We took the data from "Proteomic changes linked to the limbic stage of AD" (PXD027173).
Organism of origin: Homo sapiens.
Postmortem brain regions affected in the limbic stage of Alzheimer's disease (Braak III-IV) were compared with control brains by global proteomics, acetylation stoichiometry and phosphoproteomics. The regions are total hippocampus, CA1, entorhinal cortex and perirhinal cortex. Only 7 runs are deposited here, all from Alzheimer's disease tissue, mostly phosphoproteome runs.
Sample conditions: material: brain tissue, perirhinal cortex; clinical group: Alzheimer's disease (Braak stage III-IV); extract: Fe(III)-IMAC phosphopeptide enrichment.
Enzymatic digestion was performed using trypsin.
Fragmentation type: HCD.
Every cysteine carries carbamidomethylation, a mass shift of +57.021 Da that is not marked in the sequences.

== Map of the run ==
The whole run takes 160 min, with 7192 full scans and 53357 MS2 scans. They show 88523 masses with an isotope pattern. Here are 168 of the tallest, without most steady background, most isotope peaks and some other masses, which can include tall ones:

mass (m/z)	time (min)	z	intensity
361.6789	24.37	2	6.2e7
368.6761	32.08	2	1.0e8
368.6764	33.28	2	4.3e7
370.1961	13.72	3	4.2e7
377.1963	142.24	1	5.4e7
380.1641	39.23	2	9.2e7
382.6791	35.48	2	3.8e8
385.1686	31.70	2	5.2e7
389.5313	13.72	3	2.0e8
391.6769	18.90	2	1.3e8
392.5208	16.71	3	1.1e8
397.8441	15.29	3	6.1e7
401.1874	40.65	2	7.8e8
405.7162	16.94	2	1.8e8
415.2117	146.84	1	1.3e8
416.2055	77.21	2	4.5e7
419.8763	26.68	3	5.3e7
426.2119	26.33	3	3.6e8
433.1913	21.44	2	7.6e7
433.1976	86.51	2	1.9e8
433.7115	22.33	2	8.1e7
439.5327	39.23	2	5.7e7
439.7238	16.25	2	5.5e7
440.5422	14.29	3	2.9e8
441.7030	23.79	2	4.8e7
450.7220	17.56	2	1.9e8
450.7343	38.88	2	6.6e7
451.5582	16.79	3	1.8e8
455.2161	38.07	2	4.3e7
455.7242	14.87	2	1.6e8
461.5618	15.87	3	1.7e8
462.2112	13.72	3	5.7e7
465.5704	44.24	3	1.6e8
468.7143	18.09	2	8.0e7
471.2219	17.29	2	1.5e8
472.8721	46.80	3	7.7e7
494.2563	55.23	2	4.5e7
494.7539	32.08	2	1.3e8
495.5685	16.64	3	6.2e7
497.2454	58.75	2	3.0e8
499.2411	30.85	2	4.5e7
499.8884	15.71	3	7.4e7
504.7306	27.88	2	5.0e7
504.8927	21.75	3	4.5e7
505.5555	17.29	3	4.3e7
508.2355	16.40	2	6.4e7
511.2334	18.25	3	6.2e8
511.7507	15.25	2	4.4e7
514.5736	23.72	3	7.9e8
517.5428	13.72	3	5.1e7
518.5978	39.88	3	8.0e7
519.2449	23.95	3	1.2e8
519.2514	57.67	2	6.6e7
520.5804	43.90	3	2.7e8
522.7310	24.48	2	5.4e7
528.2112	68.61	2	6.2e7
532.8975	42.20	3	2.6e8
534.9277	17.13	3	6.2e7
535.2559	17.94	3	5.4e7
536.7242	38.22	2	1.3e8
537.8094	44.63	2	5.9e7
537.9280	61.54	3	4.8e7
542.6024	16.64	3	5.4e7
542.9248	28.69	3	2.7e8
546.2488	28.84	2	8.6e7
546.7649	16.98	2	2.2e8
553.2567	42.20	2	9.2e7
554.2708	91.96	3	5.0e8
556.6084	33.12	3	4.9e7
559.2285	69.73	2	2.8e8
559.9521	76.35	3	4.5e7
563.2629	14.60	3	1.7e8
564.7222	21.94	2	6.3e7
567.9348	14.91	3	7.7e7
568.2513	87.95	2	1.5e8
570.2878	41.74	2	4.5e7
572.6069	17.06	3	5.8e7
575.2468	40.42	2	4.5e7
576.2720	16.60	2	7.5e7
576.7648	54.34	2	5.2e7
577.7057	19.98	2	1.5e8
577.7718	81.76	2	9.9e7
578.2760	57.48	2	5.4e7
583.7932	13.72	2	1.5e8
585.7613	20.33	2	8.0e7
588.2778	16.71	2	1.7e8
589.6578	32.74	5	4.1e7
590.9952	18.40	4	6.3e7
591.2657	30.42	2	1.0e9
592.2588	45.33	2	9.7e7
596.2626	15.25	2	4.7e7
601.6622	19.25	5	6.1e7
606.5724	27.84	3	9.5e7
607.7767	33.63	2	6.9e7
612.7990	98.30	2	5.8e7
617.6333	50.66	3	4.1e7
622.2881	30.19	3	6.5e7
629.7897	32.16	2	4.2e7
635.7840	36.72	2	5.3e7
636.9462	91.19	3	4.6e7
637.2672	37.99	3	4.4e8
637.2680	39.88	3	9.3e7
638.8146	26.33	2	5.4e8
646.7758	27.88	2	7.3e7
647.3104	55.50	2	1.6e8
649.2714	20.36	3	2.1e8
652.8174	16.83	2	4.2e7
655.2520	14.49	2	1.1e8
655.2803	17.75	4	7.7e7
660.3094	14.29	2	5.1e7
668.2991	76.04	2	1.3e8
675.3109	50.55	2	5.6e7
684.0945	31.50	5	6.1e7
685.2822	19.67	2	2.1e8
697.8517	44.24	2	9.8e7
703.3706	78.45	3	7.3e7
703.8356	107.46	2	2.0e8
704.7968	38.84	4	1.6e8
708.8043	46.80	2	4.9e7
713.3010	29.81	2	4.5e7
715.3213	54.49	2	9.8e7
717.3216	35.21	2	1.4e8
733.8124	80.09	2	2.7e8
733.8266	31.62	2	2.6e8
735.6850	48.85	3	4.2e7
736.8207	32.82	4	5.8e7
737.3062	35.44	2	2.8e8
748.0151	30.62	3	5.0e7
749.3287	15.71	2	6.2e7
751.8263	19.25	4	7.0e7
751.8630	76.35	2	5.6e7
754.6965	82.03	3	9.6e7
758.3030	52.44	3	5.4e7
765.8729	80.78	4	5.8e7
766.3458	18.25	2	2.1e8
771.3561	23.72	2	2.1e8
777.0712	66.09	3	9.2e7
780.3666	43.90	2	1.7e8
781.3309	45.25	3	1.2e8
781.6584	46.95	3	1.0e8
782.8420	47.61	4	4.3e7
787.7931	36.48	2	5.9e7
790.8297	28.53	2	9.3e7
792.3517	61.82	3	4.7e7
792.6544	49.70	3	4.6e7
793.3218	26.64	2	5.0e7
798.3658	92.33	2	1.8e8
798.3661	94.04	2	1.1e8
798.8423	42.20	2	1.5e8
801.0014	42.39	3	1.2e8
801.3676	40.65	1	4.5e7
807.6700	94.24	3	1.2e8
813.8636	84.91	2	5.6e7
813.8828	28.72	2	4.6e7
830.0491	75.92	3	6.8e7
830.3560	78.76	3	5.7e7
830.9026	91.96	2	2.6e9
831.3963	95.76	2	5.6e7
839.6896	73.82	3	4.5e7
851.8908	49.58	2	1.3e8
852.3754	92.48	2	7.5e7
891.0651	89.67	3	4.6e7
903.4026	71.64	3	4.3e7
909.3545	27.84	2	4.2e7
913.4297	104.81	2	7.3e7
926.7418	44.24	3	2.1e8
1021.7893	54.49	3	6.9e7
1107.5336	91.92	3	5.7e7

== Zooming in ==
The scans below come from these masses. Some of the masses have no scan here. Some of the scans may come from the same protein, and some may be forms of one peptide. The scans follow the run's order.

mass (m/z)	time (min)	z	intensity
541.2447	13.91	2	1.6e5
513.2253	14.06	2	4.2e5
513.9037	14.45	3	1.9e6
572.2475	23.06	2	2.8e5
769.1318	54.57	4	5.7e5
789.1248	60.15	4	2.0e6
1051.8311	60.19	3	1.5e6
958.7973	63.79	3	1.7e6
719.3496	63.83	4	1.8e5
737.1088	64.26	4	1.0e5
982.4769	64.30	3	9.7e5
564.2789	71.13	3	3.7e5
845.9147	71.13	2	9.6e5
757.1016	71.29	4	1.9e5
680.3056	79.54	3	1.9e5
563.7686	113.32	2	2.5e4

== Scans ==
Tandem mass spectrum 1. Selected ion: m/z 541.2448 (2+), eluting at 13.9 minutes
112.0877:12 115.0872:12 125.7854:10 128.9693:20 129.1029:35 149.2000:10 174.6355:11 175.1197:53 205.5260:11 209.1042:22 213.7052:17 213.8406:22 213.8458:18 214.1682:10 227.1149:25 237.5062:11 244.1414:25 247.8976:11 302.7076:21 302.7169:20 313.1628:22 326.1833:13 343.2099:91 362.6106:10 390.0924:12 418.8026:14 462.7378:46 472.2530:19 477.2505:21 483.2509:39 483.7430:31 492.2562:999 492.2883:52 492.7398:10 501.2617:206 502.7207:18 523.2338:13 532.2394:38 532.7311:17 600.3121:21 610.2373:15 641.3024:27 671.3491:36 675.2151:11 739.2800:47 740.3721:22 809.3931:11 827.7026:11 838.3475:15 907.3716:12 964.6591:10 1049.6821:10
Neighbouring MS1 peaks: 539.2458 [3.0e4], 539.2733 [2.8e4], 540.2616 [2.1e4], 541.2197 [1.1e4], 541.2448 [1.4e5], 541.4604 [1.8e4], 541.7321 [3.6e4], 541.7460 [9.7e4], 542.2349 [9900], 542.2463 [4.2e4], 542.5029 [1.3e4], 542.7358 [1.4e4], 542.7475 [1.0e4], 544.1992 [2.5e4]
First choice: SRS(+79.97)AQEPAR
Confidence in the match: 99%
Ion assignments:
m/z 112.0877: imm(R-NH3)
m/z 175.1197: y1
m/z 227.1149: b2-NH3
m/z 244.1414: b2
m/z 313.1628: b3-H3PO4
m/z 326.1833: y3-NH3
m/z 343.2099: y3
m/z 472.2530: y4
m/z 492.2562: parent-H3PO4²⁺
m/z 532.2394: parent-H2O²⁺
m/z 532.7311: parent-NH3²⁺
m/z 600.3121: y5
m/z 610.2373: b5
m/z 641.3024: b6-H3PO4
m/z 671.3491: y6
m/z 739.2800: b6
m/z 740.3721: y7-H3PO4
m/z 809.3931: b8-H3PO4
m/z 838.3475: y7
m/z 907.3716: b8

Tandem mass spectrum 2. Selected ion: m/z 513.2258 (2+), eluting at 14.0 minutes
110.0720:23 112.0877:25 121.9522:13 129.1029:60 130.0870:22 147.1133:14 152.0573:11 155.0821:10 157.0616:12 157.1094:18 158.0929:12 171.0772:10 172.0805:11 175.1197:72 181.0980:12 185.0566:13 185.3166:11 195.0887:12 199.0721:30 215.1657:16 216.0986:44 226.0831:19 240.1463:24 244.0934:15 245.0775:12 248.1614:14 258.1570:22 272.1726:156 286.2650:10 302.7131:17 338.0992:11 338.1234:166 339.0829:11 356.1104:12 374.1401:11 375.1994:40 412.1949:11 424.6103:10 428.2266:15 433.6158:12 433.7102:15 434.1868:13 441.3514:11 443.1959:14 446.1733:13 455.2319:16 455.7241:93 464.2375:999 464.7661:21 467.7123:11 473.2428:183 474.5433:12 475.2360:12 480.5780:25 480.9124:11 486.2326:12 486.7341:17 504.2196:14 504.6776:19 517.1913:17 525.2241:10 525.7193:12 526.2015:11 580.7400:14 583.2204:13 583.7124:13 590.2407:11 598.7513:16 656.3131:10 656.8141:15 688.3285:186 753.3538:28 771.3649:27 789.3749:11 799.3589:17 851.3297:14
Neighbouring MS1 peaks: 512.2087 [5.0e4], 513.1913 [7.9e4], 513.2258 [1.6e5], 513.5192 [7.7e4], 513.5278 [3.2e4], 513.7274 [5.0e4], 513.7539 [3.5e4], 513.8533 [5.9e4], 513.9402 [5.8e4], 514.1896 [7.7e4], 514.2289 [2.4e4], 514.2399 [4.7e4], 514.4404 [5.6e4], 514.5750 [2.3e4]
First choice: RT(+79.97)PSEAER
Confidence in the match: 90%
Ion assignments:
m/z 112.0877: imm(R-NH3)
m/z 157.1094: y1-H2O
m/z 158.0929: y1-NH3
m/z 175.1197: y1
m/z 240.1463: b2-H3PO4
m/z 338.1234: b2
m/z 375.1994: y3
m/z 464.2375: parent-H3PO4²⁺
m/z 486.2326: y4-H2O
m/z 504.2196: parent-H2O²⁺
m/z 688.3285: y6
m/z 753.3538: b7-H3PO4
m/z 771.3649: y7-H3PO4
m/z 851.3297: b7

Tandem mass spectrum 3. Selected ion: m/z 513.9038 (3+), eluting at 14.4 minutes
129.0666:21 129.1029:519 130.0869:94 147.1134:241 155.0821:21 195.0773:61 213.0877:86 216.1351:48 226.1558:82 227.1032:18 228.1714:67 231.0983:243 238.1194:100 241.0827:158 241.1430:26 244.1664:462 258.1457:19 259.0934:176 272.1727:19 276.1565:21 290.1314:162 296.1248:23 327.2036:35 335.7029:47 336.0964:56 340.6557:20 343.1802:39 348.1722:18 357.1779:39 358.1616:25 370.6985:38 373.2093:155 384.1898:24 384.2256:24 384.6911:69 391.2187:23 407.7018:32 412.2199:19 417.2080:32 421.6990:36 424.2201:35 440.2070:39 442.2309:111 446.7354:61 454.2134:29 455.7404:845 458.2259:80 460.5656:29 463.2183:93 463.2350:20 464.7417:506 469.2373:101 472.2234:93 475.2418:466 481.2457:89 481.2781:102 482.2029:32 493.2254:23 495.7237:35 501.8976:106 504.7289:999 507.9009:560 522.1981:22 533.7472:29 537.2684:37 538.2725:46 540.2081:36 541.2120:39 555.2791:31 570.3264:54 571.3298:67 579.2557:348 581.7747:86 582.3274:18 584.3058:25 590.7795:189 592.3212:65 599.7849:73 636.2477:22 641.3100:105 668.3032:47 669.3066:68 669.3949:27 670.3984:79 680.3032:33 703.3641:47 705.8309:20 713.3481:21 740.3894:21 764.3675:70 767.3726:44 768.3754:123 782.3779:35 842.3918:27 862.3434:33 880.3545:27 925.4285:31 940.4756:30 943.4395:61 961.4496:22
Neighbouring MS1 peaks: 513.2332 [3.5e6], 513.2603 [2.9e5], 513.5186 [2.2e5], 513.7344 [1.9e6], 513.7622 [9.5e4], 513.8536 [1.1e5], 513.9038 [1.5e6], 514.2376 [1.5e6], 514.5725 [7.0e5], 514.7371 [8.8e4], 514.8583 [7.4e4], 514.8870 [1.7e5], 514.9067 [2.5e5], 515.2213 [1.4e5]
First choice: EESKKEETPGT(+79.97)PK
Confidence in the match: 99%
Ion assignments:
m/z 129.1029: y1-H2O
m/z 130.0869: y1-NH3
m/z 147.1134: y1
m/z 226.1558: y2-H2O
m/z 231.0983: a2
m/z 241.0827: b2-H2O
m/z 241.1430: y5-H3PO4²⁺
m/z 244.1664: y2
m/z 259.0934: b2
m/z 290.1314: y5²⁺
m/z 327.2036: y3-H3PO4
m/z 336.0964: int. PGT(+79.97)
m/z 340.6557: y6²⁺
m/z 357.1779: b6-H2O²⁺
m/z 384.2256: y4-H3PO4
m/z 421.6990: b7-H2O²⁺
m/z 472.2234: b8-H2O²⁺
m/z 481.2457: parent-H3PO4³⁺
m/z 481.2781: y5-H3PO4
m/z 482.2029: y4
m/z 507.9009: parent-H2O³⁺
m/z 533.7472: y9²⁺
m/z 579.2557: y5
m/z 582.3274: y6-H3PO4
m/z 584.3058: b5-H2O
m/z 592.3212: y11-H3PO4²⁺
m/z 599.7849: b11-H3PO4²⁺
m/z 641.3100: y11²⁺
m/z 680.3032: y6
m/z 705.8309: y12²⁺
m/z 713.3481: b6-H2O
m/z 842.3918: b7-H2O
m/z 943.4395: b8-H2O
m/z 961.4496: b8

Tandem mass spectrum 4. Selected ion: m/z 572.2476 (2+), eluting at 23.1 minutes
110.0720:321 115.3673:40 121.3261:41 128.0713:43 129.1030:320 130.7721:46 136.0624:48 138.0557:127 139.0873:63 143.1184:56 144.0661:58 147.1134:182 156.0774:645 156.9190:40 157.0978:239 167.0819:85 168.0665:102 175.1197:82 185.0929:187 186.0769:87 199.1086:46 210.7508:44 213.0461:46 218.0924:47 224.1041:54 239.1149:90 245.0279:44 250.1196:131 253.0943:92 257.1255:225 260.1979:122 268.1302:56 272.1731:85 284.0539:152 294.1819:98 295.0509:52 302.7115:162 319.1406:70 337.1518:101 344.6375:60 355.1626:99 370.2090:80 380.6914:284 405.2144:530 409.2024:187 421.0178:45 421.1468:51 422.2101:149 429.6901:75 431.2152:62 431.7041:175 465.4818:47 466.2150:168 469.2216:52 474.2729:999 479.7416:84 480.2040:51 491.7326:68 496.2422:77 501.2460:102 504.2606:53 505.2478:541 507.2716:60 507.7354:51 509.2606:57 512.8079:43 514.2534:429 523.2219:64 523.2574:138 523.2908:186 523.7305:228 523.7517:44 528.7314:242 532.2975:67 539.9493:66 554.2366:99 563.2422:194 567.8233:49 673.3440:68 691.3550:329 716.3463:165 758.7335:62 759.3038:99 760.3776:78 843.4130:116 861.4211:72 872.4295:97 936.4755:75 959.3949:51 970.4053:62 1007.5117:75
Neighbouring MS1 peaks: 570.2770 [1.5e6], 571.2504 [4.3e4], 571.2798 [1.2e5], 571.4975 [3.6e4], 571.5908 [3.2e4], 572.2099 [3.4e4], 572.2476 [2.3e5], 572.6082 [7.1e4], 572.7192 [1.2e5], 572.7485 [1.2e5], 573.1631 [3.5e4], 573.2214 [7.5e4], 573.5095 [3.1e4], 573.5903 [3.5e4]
First choice: SPTS(+79.97)PSHLTH
Confidence in the match: 98%
Ion assignments:
m/z 110.0720: imm(H)
m/z 156.0774: y1
m/z 157.0978: a2
m/z 167.0819: b2-H2O
m/z 185.0929: b2
m/z 239.1149: y2-H2O
m/z 257.1255: y2
m/z 268.1302: b3-H2O
m/z 355.1626: b4-H3PO4
m/z 370.2090: y3
m/z 380.6914: y7-H3PO4²⁺
m/z 431.2152: y8-H3PO4²⁺
m/z 479.7416: y9-H3PO4²⁺
m/z 480.2040: y8²⁺
m/z 507.2716: y4
m/z 523.2574: parent-H3PO4²⁺
m/z 528.7314: y9²⁺
m/z 563.2422: parent-H2O²⁺
m/z 673.3440: y6-H2O
m/z 691.3550: y6
m/z 760.3776: y7-H3PO4
m/z 861.4211: y8-H3PO4
m/z 959.3949: y8
m/z 970.4053: b9-H2O

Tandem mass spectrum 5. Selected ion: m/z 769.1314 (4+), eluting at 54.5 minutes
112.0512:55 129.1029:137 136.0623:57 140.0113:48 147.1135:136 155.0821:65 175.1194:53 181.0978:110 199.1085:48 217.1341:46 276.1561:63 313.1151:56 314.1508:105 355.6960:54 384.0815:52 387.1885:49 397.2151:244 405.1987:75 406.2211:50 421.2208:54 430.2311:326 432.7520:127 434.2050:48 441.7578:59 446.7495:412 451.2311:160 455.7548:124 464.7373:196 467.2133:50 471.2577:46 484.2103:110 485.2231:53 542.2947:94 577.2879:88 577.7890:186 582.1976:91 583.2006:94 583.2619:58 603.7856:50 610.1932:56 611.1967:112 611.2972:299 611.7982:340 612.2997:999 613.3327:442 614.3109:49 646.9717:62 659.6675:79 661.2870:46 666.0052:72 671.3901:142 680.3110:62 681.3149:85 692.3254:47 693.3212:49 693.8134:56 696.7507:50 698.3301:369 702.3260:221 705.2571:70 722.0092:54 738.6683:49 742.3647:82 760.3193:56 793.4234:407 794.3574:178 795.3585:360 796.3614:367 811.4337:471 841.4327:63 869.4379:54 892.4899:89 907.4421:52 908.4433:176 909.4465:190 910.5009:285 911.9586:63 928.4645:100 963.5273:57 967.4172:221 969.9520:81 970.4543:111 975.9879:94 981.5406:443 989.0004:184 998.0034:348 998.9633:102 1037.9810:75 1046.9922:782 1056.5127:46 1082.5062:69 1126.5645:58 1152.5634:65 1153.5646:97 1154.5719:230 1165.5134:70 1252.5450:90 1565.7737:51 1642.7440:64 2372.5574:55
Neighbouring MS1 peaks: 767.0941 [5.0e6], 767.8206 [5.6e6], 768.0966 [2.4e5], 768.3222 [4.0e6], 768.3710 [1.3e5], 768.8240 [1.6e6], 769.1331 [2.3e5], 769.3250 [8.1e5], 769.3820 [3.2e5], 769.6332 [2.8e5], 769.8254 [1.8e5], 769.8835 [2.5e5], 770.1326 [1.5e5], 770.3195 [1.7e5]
First choice: KAEAAAAPTVAPGPAQPGHVSPTPATTS(+79.97)PGEK
Confidence in the match: 65%
Other contenders: KAEAAAAPTVAPGPAQPGHVSPTPAT(+79.97)TSPGEK (20%); KAEAAAAPTVAPGPAQPGHVSPTPATT(+79.97)SPGEK (15%)
Ion assignments, taking the likeliest candidate:
m/z 129.1029: y1-H2O
m/z 147.1135: y1
m/z 155.0821: int. PG
m/z 181.0978: int. PT-H2O
m/z 199.1085: int. PT
m/z 276.1561: y2
m/z 355.6960: b8²⁺
m/z 397.2151: b9-H2O²⁺
m/z 406.2211: b9²⁺
m/z 421.2208: int. HVSP
m/z 430.2311: y4
m/z 446.7495: b10-H2O²⁺
m/z 451.2311: int. PGPAQ
m/z 455.7548: b10²⁺
m/z 471.2577: b5
m/z 484.2103: y9²⁺
m/z 542.2947: b6
m/z 577.7890: y12-H3PO4²⁺
m/z 583.2619: y11²⁺
m/z 613.3327: b7
m/z 646.9717: y19³⁺
m/z 698.3301: y21³⁺
m/z 722.0092: y22³⁺
m/z 793.4234: b18²⁺
m/z 811.4337: b9
m/z 869.4379: y9-H3PO4
m/z 892.4899: b10-H2O
m/z 910.5009: b10
m/z 963.5273: b11-H2O
m/z 967.4172: y9
m/z 969.9520: y19²⁺
m/z 970.4543: y19²⁺+i
m/z 981.5406: b11
m/z 998.0034: y21-H3PO4²⁺
m/z 1037.9810: y21-H2O²⁺
m/z 1046.9922: y21²⁺
m/z 1082.5062: y22²⁺
m/z 1154.5719: y12-H3PO4
m/z 1165.5134: y11
m/z 1252.5450: y12
m/z 1642.7440: y16

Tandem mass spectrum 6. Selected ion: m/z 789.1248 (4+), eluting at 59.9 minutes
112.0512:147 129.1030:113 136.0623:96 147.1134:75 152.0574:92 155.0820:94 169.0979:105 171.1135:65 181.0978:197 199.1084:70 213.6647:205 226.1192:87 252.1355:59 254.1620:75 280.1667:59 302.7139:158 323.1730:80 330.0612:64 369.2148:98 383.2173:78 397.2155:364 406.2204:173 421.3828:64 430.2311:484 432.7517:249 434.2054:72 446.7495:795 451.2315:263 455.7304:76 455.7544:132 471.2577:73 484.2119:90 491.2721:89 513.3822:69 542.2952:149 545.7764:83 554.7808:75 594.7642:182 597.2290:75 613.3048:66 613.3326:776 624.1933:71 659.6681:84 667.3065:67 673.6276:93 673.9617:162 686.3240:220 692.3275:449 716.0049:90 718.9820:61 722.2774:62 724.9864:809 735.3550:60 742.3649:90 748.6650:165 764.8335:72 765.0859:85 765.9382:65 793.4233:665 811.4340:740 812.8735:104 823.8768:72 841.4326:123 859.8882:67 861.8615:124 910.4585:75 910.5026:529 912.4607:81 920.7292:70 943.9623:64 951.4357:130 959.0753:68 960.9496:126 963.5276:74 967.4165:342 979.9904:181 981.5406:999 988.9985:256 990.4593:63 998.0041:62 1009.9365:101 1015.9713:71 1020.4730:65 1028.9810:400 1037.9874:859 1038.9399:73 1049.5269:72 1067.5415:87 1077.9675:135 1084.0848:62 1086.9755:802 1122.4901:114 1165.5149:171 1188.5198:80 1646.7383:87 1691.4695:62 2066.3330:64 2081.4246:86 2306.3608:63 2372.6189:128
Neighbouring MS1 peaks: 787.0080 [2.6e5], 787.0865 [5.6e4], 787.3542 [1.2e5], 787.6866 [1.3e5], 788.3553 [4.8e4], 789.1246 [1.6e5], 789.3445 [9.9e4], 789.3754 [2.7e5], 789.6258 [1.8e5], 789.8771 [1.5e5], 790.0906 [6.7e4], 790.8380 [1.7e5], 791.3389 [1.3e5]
First choice: KAEAAAAPTVAPGPAQPGHVS(+79.97)PTPATTS(+79.97)PGEK
Confidence in the match: 85%
Other contenders: something unlisted (15%)
Ion assignments:
m/z 129.1030: y1-H2O
m/z 147.1134: y1
m/z 155.0820: int. PG
m/z 169.0979: int. AP
m/z 171.1135: int. VA
m/z 181.0978: int. PT-H2O
m/z 199.1084: int. PT
m/z 226.1192: int. QP
m/z 252.1355: int. PGP
m/z 323.1730: int. APGP
m/z 369.2148: int. APTV
m/z 397.2155: b9-H2O²⁺
m/z 406.2204: b9²⁺
m/z 430.2311: y4
m/z 446.7495: b10-H2O²⁺
m/z 451.2315: int. PGPAQ
m/z 455.7544: b10²⁺
m/z 471.2577: b5
m/z 484.2119: y9²⁺
m/z 491.2721: b11²⁺
m/z 542.2952: b6
m/z 597.2290: y5
m/z 613.3326: b7
m/z 667.3065: y13-H3PO4²⁺
m/z 673.6276: y19³⁺
m/z 673.9617: y19³⁺+i
m/z 724.9864: y21³⁺
m/z 748.6650: y22³⁺
m/z 793.4233: b18²⁺
m/z 811.4340: b9
m/z 812.8735: y16-H3PO4²⁺
m/z 861.8615: y16²⁺
m/z 910.5026: b10
m/z 960.9496: y19-H3PO4²⁺
m/z 963.5276: b11-H2O
m/z 967.4165: y9
m/z 981.5406: b11
m/z 1009.9365: y19²⁺
m/z 1037.9874: y21-H3PO4²⁺
m/z 1067.5415: y11-H3PO4
m/z 1077.9675: y21-H2O²⁺
m/z 1086.9755: y21²⁺
m/z 1122.4901: y22²⁺
m/z 1165.5149: y11

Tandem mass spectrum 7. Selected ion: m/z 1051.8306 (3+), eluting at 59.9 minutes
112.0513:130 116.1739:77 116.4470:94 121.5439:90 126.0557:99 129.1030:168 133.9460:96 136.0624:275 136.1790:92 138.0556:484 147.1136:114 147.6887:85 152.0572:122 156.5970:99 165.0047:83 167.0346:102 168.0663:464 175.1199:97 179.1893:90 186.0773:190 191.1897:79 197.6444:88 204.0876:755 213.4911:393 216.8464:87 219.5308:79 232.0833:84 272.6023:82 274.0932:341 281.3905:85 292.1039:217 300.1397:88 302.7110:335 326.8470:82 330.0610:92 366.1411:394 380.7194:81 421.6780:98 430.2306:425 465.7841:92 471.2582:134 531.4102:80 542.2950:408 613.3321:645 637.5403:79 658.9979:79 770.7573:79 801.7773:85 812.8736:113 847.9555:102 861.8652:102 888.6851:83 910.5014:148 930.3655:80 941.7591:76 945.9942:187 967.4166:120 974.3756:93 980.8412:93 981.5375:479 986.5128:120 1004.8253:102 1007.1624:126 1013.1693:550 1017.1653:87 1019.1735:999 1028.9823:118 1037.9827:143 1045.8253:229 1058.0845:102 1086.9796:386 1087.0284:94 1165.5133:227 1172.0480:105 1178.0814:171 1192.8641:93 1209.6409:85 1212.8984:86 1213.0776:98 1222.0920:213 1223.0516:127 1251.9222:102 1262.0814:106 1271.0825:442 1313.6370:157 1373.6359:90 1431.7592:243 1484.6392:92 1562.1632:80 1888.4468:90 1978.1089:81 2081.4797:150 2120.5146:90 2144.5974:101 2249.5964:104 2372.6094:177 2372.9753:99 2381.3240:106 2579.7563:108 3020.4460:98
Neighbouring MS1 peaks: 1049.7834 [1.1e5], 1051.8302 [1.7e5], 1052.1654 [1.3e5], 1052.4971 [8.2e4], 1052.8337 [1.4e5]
Same neutral mass as scan 6, in a different charge state and at about the same time. Shared peaks include that scan's b10, b11, y1, y4, y9, y11, y16²⁺ and y21²⁺.
First choice: KAEAAAAPTVAPGPAQPGHVS(+79.97)PTPATTS(+79.97)PGEK
Confidence in the match: 80%
Other contenders: KAEAAAAPTVAPGPAQPGHVS(+79.97)PTPATT(+79.97)SPGEK (5%); something unlisted (15%)
Ion assignments, taking the likeliest candidate:
m/z 129.1030: y1-H2O
m/z 147.1136: y1
m/z 430.2306: y4
m/z 471.2582: b5
m/z 542.2950: b6
m/z 613.3321: b7
m/z 812.8736: y16-H3PO4²⁺
m/z 861.8652: y16²⁺
m/z 910.5014: b10
m/z 945.9942: b21-H3PO4²⁺
m/z 967.4166: y9
m/z 981.5375: b11
m/z 1019.1735: parent-H3PO4³⁺
m/z 1037.9827: y21-H3PO4²⁺
m/z 1045.8253: parent-H2O³⁺
m/z 1086.9796: y21²⁺
m/z 1165.5133: y11
m/z 1178.0814: b25²⁺
m/z 1222.0920: y25-H3PO4²⁺
m/z 1262.0814: y25-H2O²⁺
m/z 1271.0825: y25²⁺
m/z 1313.6370: b28-H3PO4²⁺
m/z 1431.7592: b16

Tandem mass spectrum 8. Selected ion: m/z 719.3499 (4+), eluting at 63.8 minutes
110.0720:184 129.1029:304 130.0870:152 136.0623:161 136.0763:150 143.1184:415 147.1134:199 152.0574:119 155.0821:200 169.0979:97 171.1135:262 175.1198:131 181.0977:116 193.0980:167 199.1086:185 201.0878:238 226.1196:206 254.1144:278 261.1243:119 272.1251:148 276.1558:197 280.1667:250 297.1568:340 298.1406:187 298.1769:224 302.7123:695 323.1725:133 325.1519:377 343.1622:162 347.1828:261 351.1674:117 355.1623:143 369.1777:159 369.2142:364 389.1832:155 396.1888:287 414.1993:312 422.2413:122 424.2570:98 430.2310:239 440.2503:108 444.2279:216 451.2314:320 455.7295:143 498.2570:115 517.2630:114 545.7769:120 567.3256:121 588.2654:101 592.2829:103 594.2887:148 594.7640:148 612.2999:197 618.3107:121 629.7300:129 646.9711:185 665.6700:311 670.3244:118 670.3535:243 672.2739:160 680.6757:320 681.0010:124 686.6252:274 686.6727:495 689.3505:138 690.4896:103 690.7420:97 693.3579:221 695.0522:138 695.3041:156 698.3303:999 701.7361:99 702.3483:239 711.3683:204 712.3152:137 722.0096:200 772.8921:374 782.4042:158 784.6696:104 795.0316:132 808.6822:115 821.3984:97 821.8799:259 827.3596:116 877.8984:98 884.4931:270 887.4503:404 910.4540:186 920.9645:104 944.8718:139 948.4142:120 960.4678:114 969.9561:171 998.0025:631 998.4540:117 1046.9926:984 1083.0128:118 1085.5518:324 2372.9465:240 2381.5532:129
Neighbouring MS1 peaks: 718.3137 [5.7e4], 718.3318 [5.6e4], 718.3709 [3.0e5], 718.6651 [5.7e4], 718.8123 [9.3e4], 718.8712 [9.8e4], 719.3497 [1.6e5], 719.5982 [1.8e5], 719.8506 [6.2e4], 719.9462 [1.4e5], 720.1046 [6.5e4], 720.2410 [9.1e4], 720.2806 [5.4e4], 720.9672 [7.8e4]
First choice: EAAAAPTVAPGPAQPGHVS(+79.97)PTPATTSPGEK
Confidence in the match: 98%
Ion assignments:
m/z 110.0720: imm(H)
m/z 129.1029: y1-H2O
m/z 130.0870: y1-NH3
m/z 143.1184: int. VA-CO
m/z 147.1134: y1
m/z 155.0821: int. PG
m/z 169.0979: int. AP
m/z 171.1135: int. VA
m/z 181.0977: int. PT-H2O
m/z 199.1086: int. PT
m/z 201.0878: b2
m/z 226.1196: int. QP
m/z 254.1144: b3-H2O
m/z 272.1251: b3
m/z 276.1558: y2
m/z 280.1667: int. PTV-H2O
m/z 297.1568: int. PAQ
m/z 298.1769: int. PTV
m/z 323.1725: int. APGP
m/z 325.1519: b4-H2O
m/z 343.1622: b4
m/z 369.2142: int. APTV
m/z 396.1888: b5-H2O
m/z 414.1993: b5
m/z 430.2310: y4
m/z 444.2279: y9²⁺
m/z 451.2314: int. PGPAQ
m/z 517.2630: y5
m/z 594.2887: b7-H2O
m/z 612.2999: b7
m/z 618.3107: y6
m/z 646.9711: y19³⁺
m/z 693.3579: b8-H2O
m/z 698.3303: y21³⁺
m/z 711.3683: b8
m/z 722.0096: y22³⁺
m/z 772.8921: y16-H3PO4²⁺
m/z 782.4042: b9
m/z 821.8799: y16²⁺
m/z 887.4503: y9
m/z 920.9645: y19-H3PO4²⁺
m/z 969.9561: y19²⁺
m/z 998.0025: y21-H3PO4²⁺
m/z 1046.9926: y21²⁺
m/z 1085.5518: y11

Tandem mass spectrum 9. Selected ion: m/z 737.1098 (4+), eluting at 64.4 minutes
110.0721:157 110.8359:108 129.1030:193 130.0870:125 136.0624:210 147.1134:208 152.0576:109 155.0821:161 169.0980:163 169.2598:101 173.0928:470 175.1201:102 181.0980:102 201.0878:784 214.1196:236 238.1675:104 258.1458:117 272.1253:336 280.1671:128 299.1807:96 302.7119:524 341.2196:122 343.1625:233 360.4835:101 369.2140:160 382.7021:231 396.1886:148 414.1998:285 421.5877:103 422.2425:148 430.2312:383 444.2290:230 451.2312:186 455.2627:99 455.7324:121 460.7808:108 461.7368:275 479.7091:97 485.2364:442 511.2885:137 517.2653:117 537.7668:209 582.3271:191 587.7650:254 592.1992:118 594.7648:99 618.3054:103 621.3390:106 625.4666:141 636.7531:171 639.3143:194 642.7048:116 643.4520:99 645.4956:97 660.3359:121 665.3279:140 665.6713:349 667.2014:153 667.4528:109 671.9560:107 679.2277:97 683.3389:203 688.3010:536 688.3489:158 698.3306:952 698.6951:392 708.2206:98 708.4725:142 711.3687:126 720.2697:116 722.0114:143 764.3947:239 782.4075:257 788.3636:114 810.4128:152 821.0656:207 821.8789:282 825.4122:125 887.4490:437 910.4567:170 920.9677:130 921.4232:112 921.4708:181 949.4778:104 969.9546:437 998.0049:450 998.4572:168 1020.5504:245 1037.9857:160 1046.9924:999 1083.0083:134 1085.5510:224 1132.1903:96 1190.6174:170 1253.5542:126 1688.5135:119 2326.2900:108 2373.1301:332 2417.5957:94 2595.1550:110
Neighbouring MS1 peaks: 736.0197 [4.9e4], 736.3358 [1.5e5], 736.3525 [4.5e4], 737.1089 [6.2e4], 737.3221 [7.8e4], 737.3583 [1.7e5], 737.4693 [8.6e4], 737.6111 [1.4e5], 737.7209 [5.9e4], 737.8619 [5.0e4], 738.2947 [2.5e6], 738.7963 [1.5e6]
Relative to scan 8, this peptide measures about 71.04 Da heavier. Recurring here: scan 8's y9, y9²⁺, y11, y16²⁺, y19²⁺, y21²⁺, y21³⁺ and y22³⁺. Moved by the same mass: scan 8's b2 to 272.1253 (b3 here), b3 to 343.1625 (b4 here), b4 to 414.1998 (b5 here), b5 to 485.2364 (b6 here), b7 to 683.3389 (b8 here).
First choice: AEAAAAPTVAPGPAQPGHVS(+79.97)PTPATTSPGEK
Confidence in the match: 98%
Ion assignments:
m/z 110.0721: imm(H)
m/z 129.1030: y1-H2O
m/z 130.0870: y1-NH3
m/z 147.1134: y1
m/z 155.0821: int. PG
m/z 169.0980: int. AP
m/z 173.0928: a2
m/z 201.0878: b2
m/z 214.1196: int. AAA
m/z 258.1458: y2-H2O
m/z 272.1253: b3
m/z 343.1625: b4
m/z 369.2140: int. APTV
m/z 396.1886: b5-H2O
m/z 414.1998: b5
m/z 430.2312: y4
m/z 444.2290: y9²⁺
m/z 451.2312: int. PGPAQ
m/z 485.2364: b6
m/z 517.2653: y5
m/z 618.3054: y6
m/z 665.3279: b8-H2O
m/z 683.3389: b8
m/z 698.3306: y21³⁺
m/z 722.0114: y22³⁺
m/z 764.3947: b9-H2O
m/z 782.4075: b9
m/z 821.0656: y25³⁺
m/z 821.8789: y16²⁺
m/z 887.4490: y9
m/z 920.9677: y19-H3PO4²⁺
m/z 921.4232: y18²⁺
m/z 921.4708: y19-H3PO4²⁺+i
m/z 949.4778: y20-H3PO4²⁺
m/z 969.9546: y19²⁺
m/z 998.0049: y21-H3PO4²⁺
m/z 998.4572: y20²⁺
m/z 1037.9857: y21-H2O²⁺
m/z 1046.9924: y21²⁺
m/z 1085.5510: y11

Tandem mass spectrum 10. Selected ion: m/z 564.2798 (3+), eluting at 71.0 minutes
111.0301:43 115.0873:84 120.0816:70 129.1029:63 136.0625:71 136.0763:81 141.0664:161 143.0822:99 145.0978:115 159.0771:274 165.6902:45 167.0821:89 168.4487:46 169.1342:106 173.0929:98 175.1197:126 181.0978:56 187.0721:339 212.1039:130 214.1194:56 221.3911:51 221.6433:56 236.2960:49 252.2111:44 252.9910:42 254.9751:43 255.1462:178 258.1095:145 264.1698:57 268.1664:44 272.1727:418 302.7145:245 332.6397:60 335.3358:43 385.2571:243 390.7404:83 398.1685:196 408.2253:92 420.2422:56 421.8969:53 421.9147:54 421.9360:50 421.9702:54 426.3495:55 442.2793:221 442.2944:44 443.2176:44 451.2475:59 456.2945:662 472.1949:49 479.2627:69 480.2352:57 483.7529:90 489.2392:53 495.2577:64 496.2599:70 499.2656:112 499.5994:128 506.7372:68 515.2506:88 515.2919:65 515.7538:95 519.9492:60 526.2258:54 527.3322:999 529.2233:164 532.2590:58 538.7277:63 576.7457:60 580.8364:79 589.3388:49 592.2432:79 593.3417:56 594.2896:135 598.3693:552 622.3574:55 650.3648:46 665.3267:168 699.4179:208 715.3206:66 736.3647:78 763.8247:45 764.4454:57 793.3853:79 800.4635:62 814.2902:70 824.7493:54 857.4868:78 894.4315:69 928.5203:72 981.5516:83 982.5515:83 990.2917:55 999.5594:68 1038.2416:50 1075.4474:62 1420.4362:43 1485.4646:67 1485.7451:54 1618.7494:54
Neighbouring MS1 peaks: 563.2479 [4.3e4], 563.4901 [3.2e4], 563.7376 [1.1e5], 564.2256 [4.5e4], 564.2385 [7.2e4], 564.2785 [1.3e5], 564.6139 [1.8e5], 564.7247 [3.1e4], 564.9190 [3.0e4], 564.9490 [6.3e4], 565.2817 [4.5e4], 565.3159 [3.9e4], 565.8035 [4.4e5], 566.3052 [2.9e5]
First choice: GEAGT(+79.97)PVAAGTTAAAIPR
Confidence in the match: 99%
Ion assignments:
m/z 115.0873: int. AA-CO
m/z 143.0822: int. AA
m/z 145.0978: int. TA-CO
m/z 159.0771: a2
m/z 173.0929: int. TA
m/z 175.1197: y1
m/z 187.0721: b2
m/z 214.1194: int. AAA
m/z 255.1462: y2-NH3
m/z 258.1095: b3
m/z 264.1698: y5²⁺
m/z 268.1664: int. PVA
m/z 272.1727: y2
m/z 385.2571: y3
m/z 398.1685: b5-H3PO4
m/z 420.2422: y9-H2O²⁺
m/z 456.2945: y4
m/z 527.3322: y5
m/z 589.3388: y13-H2O²⁺
m/z 594.2896: b7-H3PO4
m/z 598.3693: y6
m/z 665.3267: b8-H3PO4
m/z 699.4179: y7
m/z 736.3647: b9-H3PO4
m/z 793.3853: b10-H3PO4
m/z 800.4635: y8
m/z 857.4868: y9
m/z 894.4315: b11-H3PO4
m/z 928.5203: y10
m/z 981.5516: y11-H2O
m/z 982.5515: y11-H2O+i
m/z 999.5594: y11
m/z 1075.4474: b12-H2O

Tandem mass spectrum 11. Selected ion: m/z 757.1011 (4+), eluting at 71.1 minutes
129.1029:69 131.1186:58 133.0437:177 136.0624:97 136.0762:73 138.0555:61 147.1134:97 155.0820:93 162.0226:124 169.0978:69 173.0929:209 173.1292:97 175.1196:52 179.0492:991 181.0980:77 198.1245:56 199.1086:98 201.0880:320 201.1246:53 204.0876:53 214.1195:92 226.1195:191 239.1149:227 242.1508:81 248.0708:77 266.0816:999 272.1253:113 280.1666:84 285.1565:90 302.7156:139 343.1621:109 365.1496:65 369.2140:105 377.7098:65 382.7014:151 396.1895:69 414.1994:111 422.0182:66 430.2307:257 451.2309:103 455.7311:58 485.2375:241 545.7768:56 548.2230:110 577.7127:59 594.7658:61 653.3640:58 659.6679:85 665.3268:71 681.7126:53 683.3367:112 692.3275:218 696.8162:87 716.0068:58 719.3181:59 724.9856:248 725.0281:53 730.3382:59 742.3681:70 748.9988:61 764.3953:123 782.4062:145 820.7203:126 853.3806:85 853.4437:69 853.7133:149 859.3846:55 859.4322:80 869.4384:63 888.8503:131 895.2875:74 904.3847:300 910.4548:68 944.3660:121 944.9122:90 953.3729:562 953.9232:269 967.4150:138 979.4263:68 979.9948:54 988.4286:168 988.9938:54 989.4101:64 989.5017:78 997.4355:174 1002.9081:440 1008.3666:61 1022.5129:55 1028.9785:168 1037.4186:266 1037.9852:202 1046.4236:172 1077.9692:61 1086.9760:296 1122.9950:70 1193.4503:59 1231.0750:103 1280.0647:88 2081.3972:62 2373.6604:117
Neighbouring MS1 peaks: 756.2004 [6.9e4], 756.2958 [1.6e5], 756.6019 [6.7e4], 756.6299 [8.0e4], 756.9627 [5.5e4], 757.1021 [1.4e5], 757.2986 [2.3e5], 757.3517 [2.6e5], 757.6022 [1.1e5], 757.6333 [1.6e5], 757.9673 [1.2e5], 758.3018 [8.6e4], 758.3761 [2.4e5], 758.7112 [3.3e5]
First choice: AEAAAAPTVAPGPAQPGHVS(+79.97)PTPATTS(+79.97)PGEK
Confidence in the match: 40%
Other contenders: AEAAAAPTVAPGPAQPGHVSPT(+79.97)PATTS(+79.97)PGEK (25%); AEAAAAPTVAPGPAQPGHVS(+79.97)PTPAT(+79.97)TSPGEK (10%); AEAAAAPTVAPGPAQPGHVS(+79.97)PTPATT(+79.97)SPGEK (5%); something unlisted (20%)
Ion assignments, taking the likeliest candidate:
m/z 129.1029: y1-H2O
m/z 147.1134: y1
m/z 173.0929: a2
m/z 201.0880: b2
m/z 214.1195: int. AAA
m/z 226.1195: int. APG
m/z 272.1253: b3
m/z 285.1565: int. AAAA
m/z 343.1621: b4
m/z 369.2140: int. APTV
m/z 396.1895: b5-H2O
m/z 414.1994: b5
m/z 430.2307: y4
m/z 451.2309: int. PGPAQ
m/z 485.2375: b6
m/z 665.3268: b8-H2O
m/z 683.3367: b8
m/z 724.9856: y21³⁺
m/z 764.3953: b9-H2O
m/z 782.4062: b9
m/z 853.4437: b10
m/z 869.4384: y9-H3PO4
m/z 967.4150: y9
m/z 989.5017: b12-H2O
m/z 1037.9852: y21-H3PO4²⁺
m/z 1077.9692: y21-H2O²⁺
m/z 1086.9760: y21²⁺

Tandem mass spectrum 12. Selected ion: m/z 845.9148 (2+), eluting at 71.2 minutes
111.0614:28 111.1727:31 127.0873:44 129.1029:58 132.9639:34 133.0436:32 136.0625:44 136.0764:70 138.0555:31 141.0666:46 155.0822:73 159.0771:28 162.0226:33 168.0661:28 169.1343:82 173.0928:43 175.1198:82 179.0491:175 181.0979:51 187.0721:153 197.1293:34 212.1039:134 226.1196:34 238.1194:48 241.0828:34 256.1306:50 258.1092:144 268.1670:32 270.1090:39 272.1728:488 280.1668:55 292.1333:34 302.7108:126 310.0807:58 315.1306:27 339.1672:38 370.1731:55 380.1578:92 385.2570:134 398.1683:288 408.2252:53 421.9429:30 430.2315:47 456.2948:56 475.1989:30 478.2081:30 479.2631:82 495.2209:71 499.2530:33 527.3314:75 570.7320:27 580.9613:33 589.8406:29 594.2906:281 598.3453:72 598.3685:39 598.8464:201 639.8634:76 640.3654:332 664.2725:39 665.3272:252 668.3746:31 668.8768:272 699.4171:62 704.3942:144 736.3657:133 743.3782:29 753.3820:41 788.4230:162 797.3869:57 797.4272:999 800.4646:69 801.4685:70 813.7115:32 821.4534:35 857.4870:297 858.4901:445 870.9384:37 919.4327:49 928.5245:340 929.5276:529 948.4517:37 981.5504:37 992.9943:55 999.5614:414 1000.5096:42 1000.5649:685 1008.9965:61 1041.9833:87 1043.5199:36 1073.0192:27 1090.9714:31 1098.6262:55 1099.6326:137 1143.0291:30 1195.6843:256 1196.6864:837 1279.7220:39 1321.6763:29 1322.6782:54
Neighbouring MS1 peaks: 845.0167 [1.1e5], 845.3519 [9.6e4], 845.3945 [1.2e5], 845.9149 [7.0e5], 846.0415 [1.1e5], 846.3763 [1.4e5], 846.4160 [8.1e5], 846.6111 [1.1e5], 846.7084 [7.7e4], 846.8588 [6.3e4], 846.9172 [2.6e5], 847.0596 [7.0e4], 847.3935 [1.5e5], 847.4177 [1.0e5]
The same neutral mass as scan 10, at another charge and at about the same time. Shared peaks include scan 10's y4, y5, y6, y7, y8, y9, y10 and y11.
First choice: GEAGT(+79.97)PVAAGTTAAAIPR
Confidence in the match: 99%
Ion assignments:
m/z 159.0771: a2
m/z 175.1198: y1
m/z 187.0721: b2
m/z 258.1092: b3
m/z 268.1670: int. PVA
m/z 272.1728: y2
m/z 310.0807: int. AGT(+79.97)
m/z 315.1306: b4
m/z 385.2570: y3
m/z 398.1683: b5-H3PO4
m/z 456.2948: y4
m/z 495.2209: b6-H3PO4
m/z 527.3314: y5
m/z 594.2906: b7-H3PO4
m/z 598.3453: y13²⁺
m/z 598.3685: y6
m/z 639.8634: y14-H3PO4²⁺
m/z 665.3272: b8-H3PO4
m/z 668.3746: y15-H3PO4²⁺
m/z 699.4171: y7
m/z 736.3657: b9-H3PO4
m/z 800.4646: y8
m/z 801.4685: y8+i
m/z 857.4870: y9
m/z 928.5245: y10
m/z 981.5504: y11-H2O
m/z 999.5614: y11
m/z 1098.6262: y12
m/z 1195.6843: y13
m/z 1321.6763: b16-H3PO4

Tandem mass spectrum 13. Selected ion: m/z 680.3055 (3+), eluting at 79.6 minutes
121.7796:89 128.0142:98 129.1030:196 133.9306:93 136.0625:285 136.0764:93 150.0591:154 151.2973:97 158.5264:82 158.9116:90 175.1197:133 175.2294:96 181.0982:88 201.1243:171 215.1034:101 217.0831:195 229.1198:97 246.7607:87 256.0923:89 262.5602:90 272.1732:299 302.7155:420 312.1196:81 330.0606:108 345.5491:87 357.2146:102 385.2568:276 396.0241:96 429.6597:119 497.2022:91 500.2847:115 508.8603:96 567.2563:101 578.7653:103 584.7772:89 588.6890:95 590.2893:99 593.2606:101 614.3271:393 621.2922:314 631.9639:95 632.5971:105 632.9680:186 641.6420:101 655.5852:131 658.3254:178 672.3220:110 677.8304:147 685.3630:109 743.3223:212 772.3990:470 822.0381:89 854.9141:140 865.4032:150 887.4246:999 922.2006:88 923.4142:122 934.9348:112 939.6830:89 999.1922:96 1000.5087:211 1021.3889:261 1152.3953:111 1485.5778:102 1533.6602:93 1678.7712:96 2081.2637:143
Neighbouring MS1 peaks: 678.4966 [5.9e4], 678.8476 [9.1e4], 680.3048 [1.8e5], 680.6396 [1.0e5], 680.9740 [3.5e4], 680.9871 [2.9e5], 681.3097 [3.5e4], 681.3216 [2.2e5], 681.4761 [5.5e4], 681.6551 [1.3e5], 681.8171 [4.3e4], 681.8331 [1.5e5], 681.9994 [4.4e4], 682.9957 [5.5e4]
First choice: (+42.01)-ATDDKTS(+79.97)PTLDSANDLPR
Confidence in the match: 80%
Other contenders: (+42.01)-ATDDKT(+79.97)SPTLDSANDLPR (15%)
Ion assignments, taking the likeliest candidate:
m/z 175.1197: y1
m/z 215.1034: b2
m/z 272.1732: y2
m/z 312.1196: b3-H2O
m/z 385.2568: y3
m/z 500.2847: y4
m/z 614.3271: y5
m/z 685.3630: y6
m/z 743.3223: b7-H3PO4
m/z 772.3990: y7
m/z 887.4246: y8
m/z 1000.5087: y9
m/z 1021.3889: b9-H2O

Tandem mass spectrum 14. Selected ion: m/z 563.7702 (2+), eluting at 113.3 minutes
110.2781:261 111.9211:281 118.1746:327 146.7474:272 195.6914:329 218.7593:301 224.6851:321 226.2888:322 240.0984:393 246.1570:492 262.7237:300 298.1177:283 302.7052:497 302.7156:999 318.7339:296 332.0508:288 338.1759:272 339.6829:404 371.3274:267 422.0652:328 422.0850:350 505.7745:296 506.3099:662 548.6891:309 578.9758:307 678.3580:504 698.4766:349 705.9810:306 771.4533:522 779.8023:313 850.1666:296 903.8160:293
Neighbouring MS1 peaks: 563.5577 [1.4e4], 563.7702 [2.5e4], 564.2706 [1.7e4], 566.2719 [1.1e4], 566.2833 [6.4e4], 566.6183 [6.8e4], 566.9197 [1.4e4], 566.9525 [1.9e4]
First choice: (-17.03)-QQTS(+79.97)LFIAR
Confidence in the match: 70%
Other contenders: (-17.03)-QQT(+79.97)SLFIAR (15%)
Ion assignments, taking the likeliest candidate:
m/z 240.0984: b2
m/z 246.1570: y2
m/z 506.3099: y4

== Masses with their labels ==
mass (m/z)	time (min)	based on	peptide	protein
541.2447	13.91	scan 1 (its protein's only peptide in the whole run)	SRS(+79.97)AQEPAR	DNAJB1 (rests on one peptide)
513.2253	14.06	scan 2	RT(+79.97)PSEAER	NUMBL
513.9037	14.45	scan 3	EESKKEETPGT(+79.97)PK	SEC62
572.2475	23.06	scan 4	SPTS(+79.97)PSHLTH	PIKFYVE
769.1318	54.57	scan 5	KAEAAAAPTVAPGPAQPGHVSPTPATTS(+79.97)PGEK (site uncertain)	NUMBL
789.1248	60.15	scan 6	KAEAAAAPTVAPGPAQPGHVS(+79.97)PTPATTS(+79.97)PGEK	NUMBL
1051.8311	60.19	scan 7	KAEAAAAPTVAPGPAQPGHVS(+79.97)PTPATTS(+79.97)PGEK (site uncertain)	NUMBL
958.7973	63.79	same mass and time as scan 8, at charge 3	EAAAAPTVAPGPAQPGHVS(+79.97)PTPATTSPGEK	NUMBL
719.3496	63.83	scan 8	EAAAAPTVAPGPAQPGHVS(+79.97)PTPATTSPGEK	NUMBL
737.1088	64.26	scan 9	AEAAAAPTVAPGPAQPGHVS(+79.97)PTPATTSPGEK	NUMBL
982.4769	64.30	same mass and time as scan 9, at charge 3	AEAAAAPTVAPGPAQPGHVS(+79.97)PTPATTSPGEK	NUMBL
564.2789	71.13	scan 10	GEAGT(+79.97)PVAAGTTAAAIPR	NUMBL
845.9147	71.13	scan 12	GEAGT(+79.97)PVAAGTTAAAIPR	NUMBL
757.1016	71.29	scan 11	AEAAAAPTVAPGPAQPGHVS(+79.97)PTPATTS(+79.97)PGEK (only a guess)	NUMBL, if the peptide is right
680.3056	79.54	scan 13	(+42.01)-ATDDKTS(+79.97)PTLDSANDLPR (site uncertain)	PIKFYVE
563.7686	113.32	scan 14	(-17.03)-QQTS(+79.97)LFIAR (site uncertain)	CKAP5

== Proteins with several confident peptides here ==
- Scans 2, 5, 6, 7, 8, 9, 10 and 12: 5 peptides of Numb-like protein (NUMBL, Q9Y6R0). These scans cover residues 243-292 and 408-415 of its 609 residues. Scan 11 may belong here too.
- Scans 4 and 13: 2 peptides of 1-phosphatidylinositol 3-phosphate 5-kinase (PIKFYVE, Q9Y2I7). These scans cover residues 2-29 of its 2098 residues.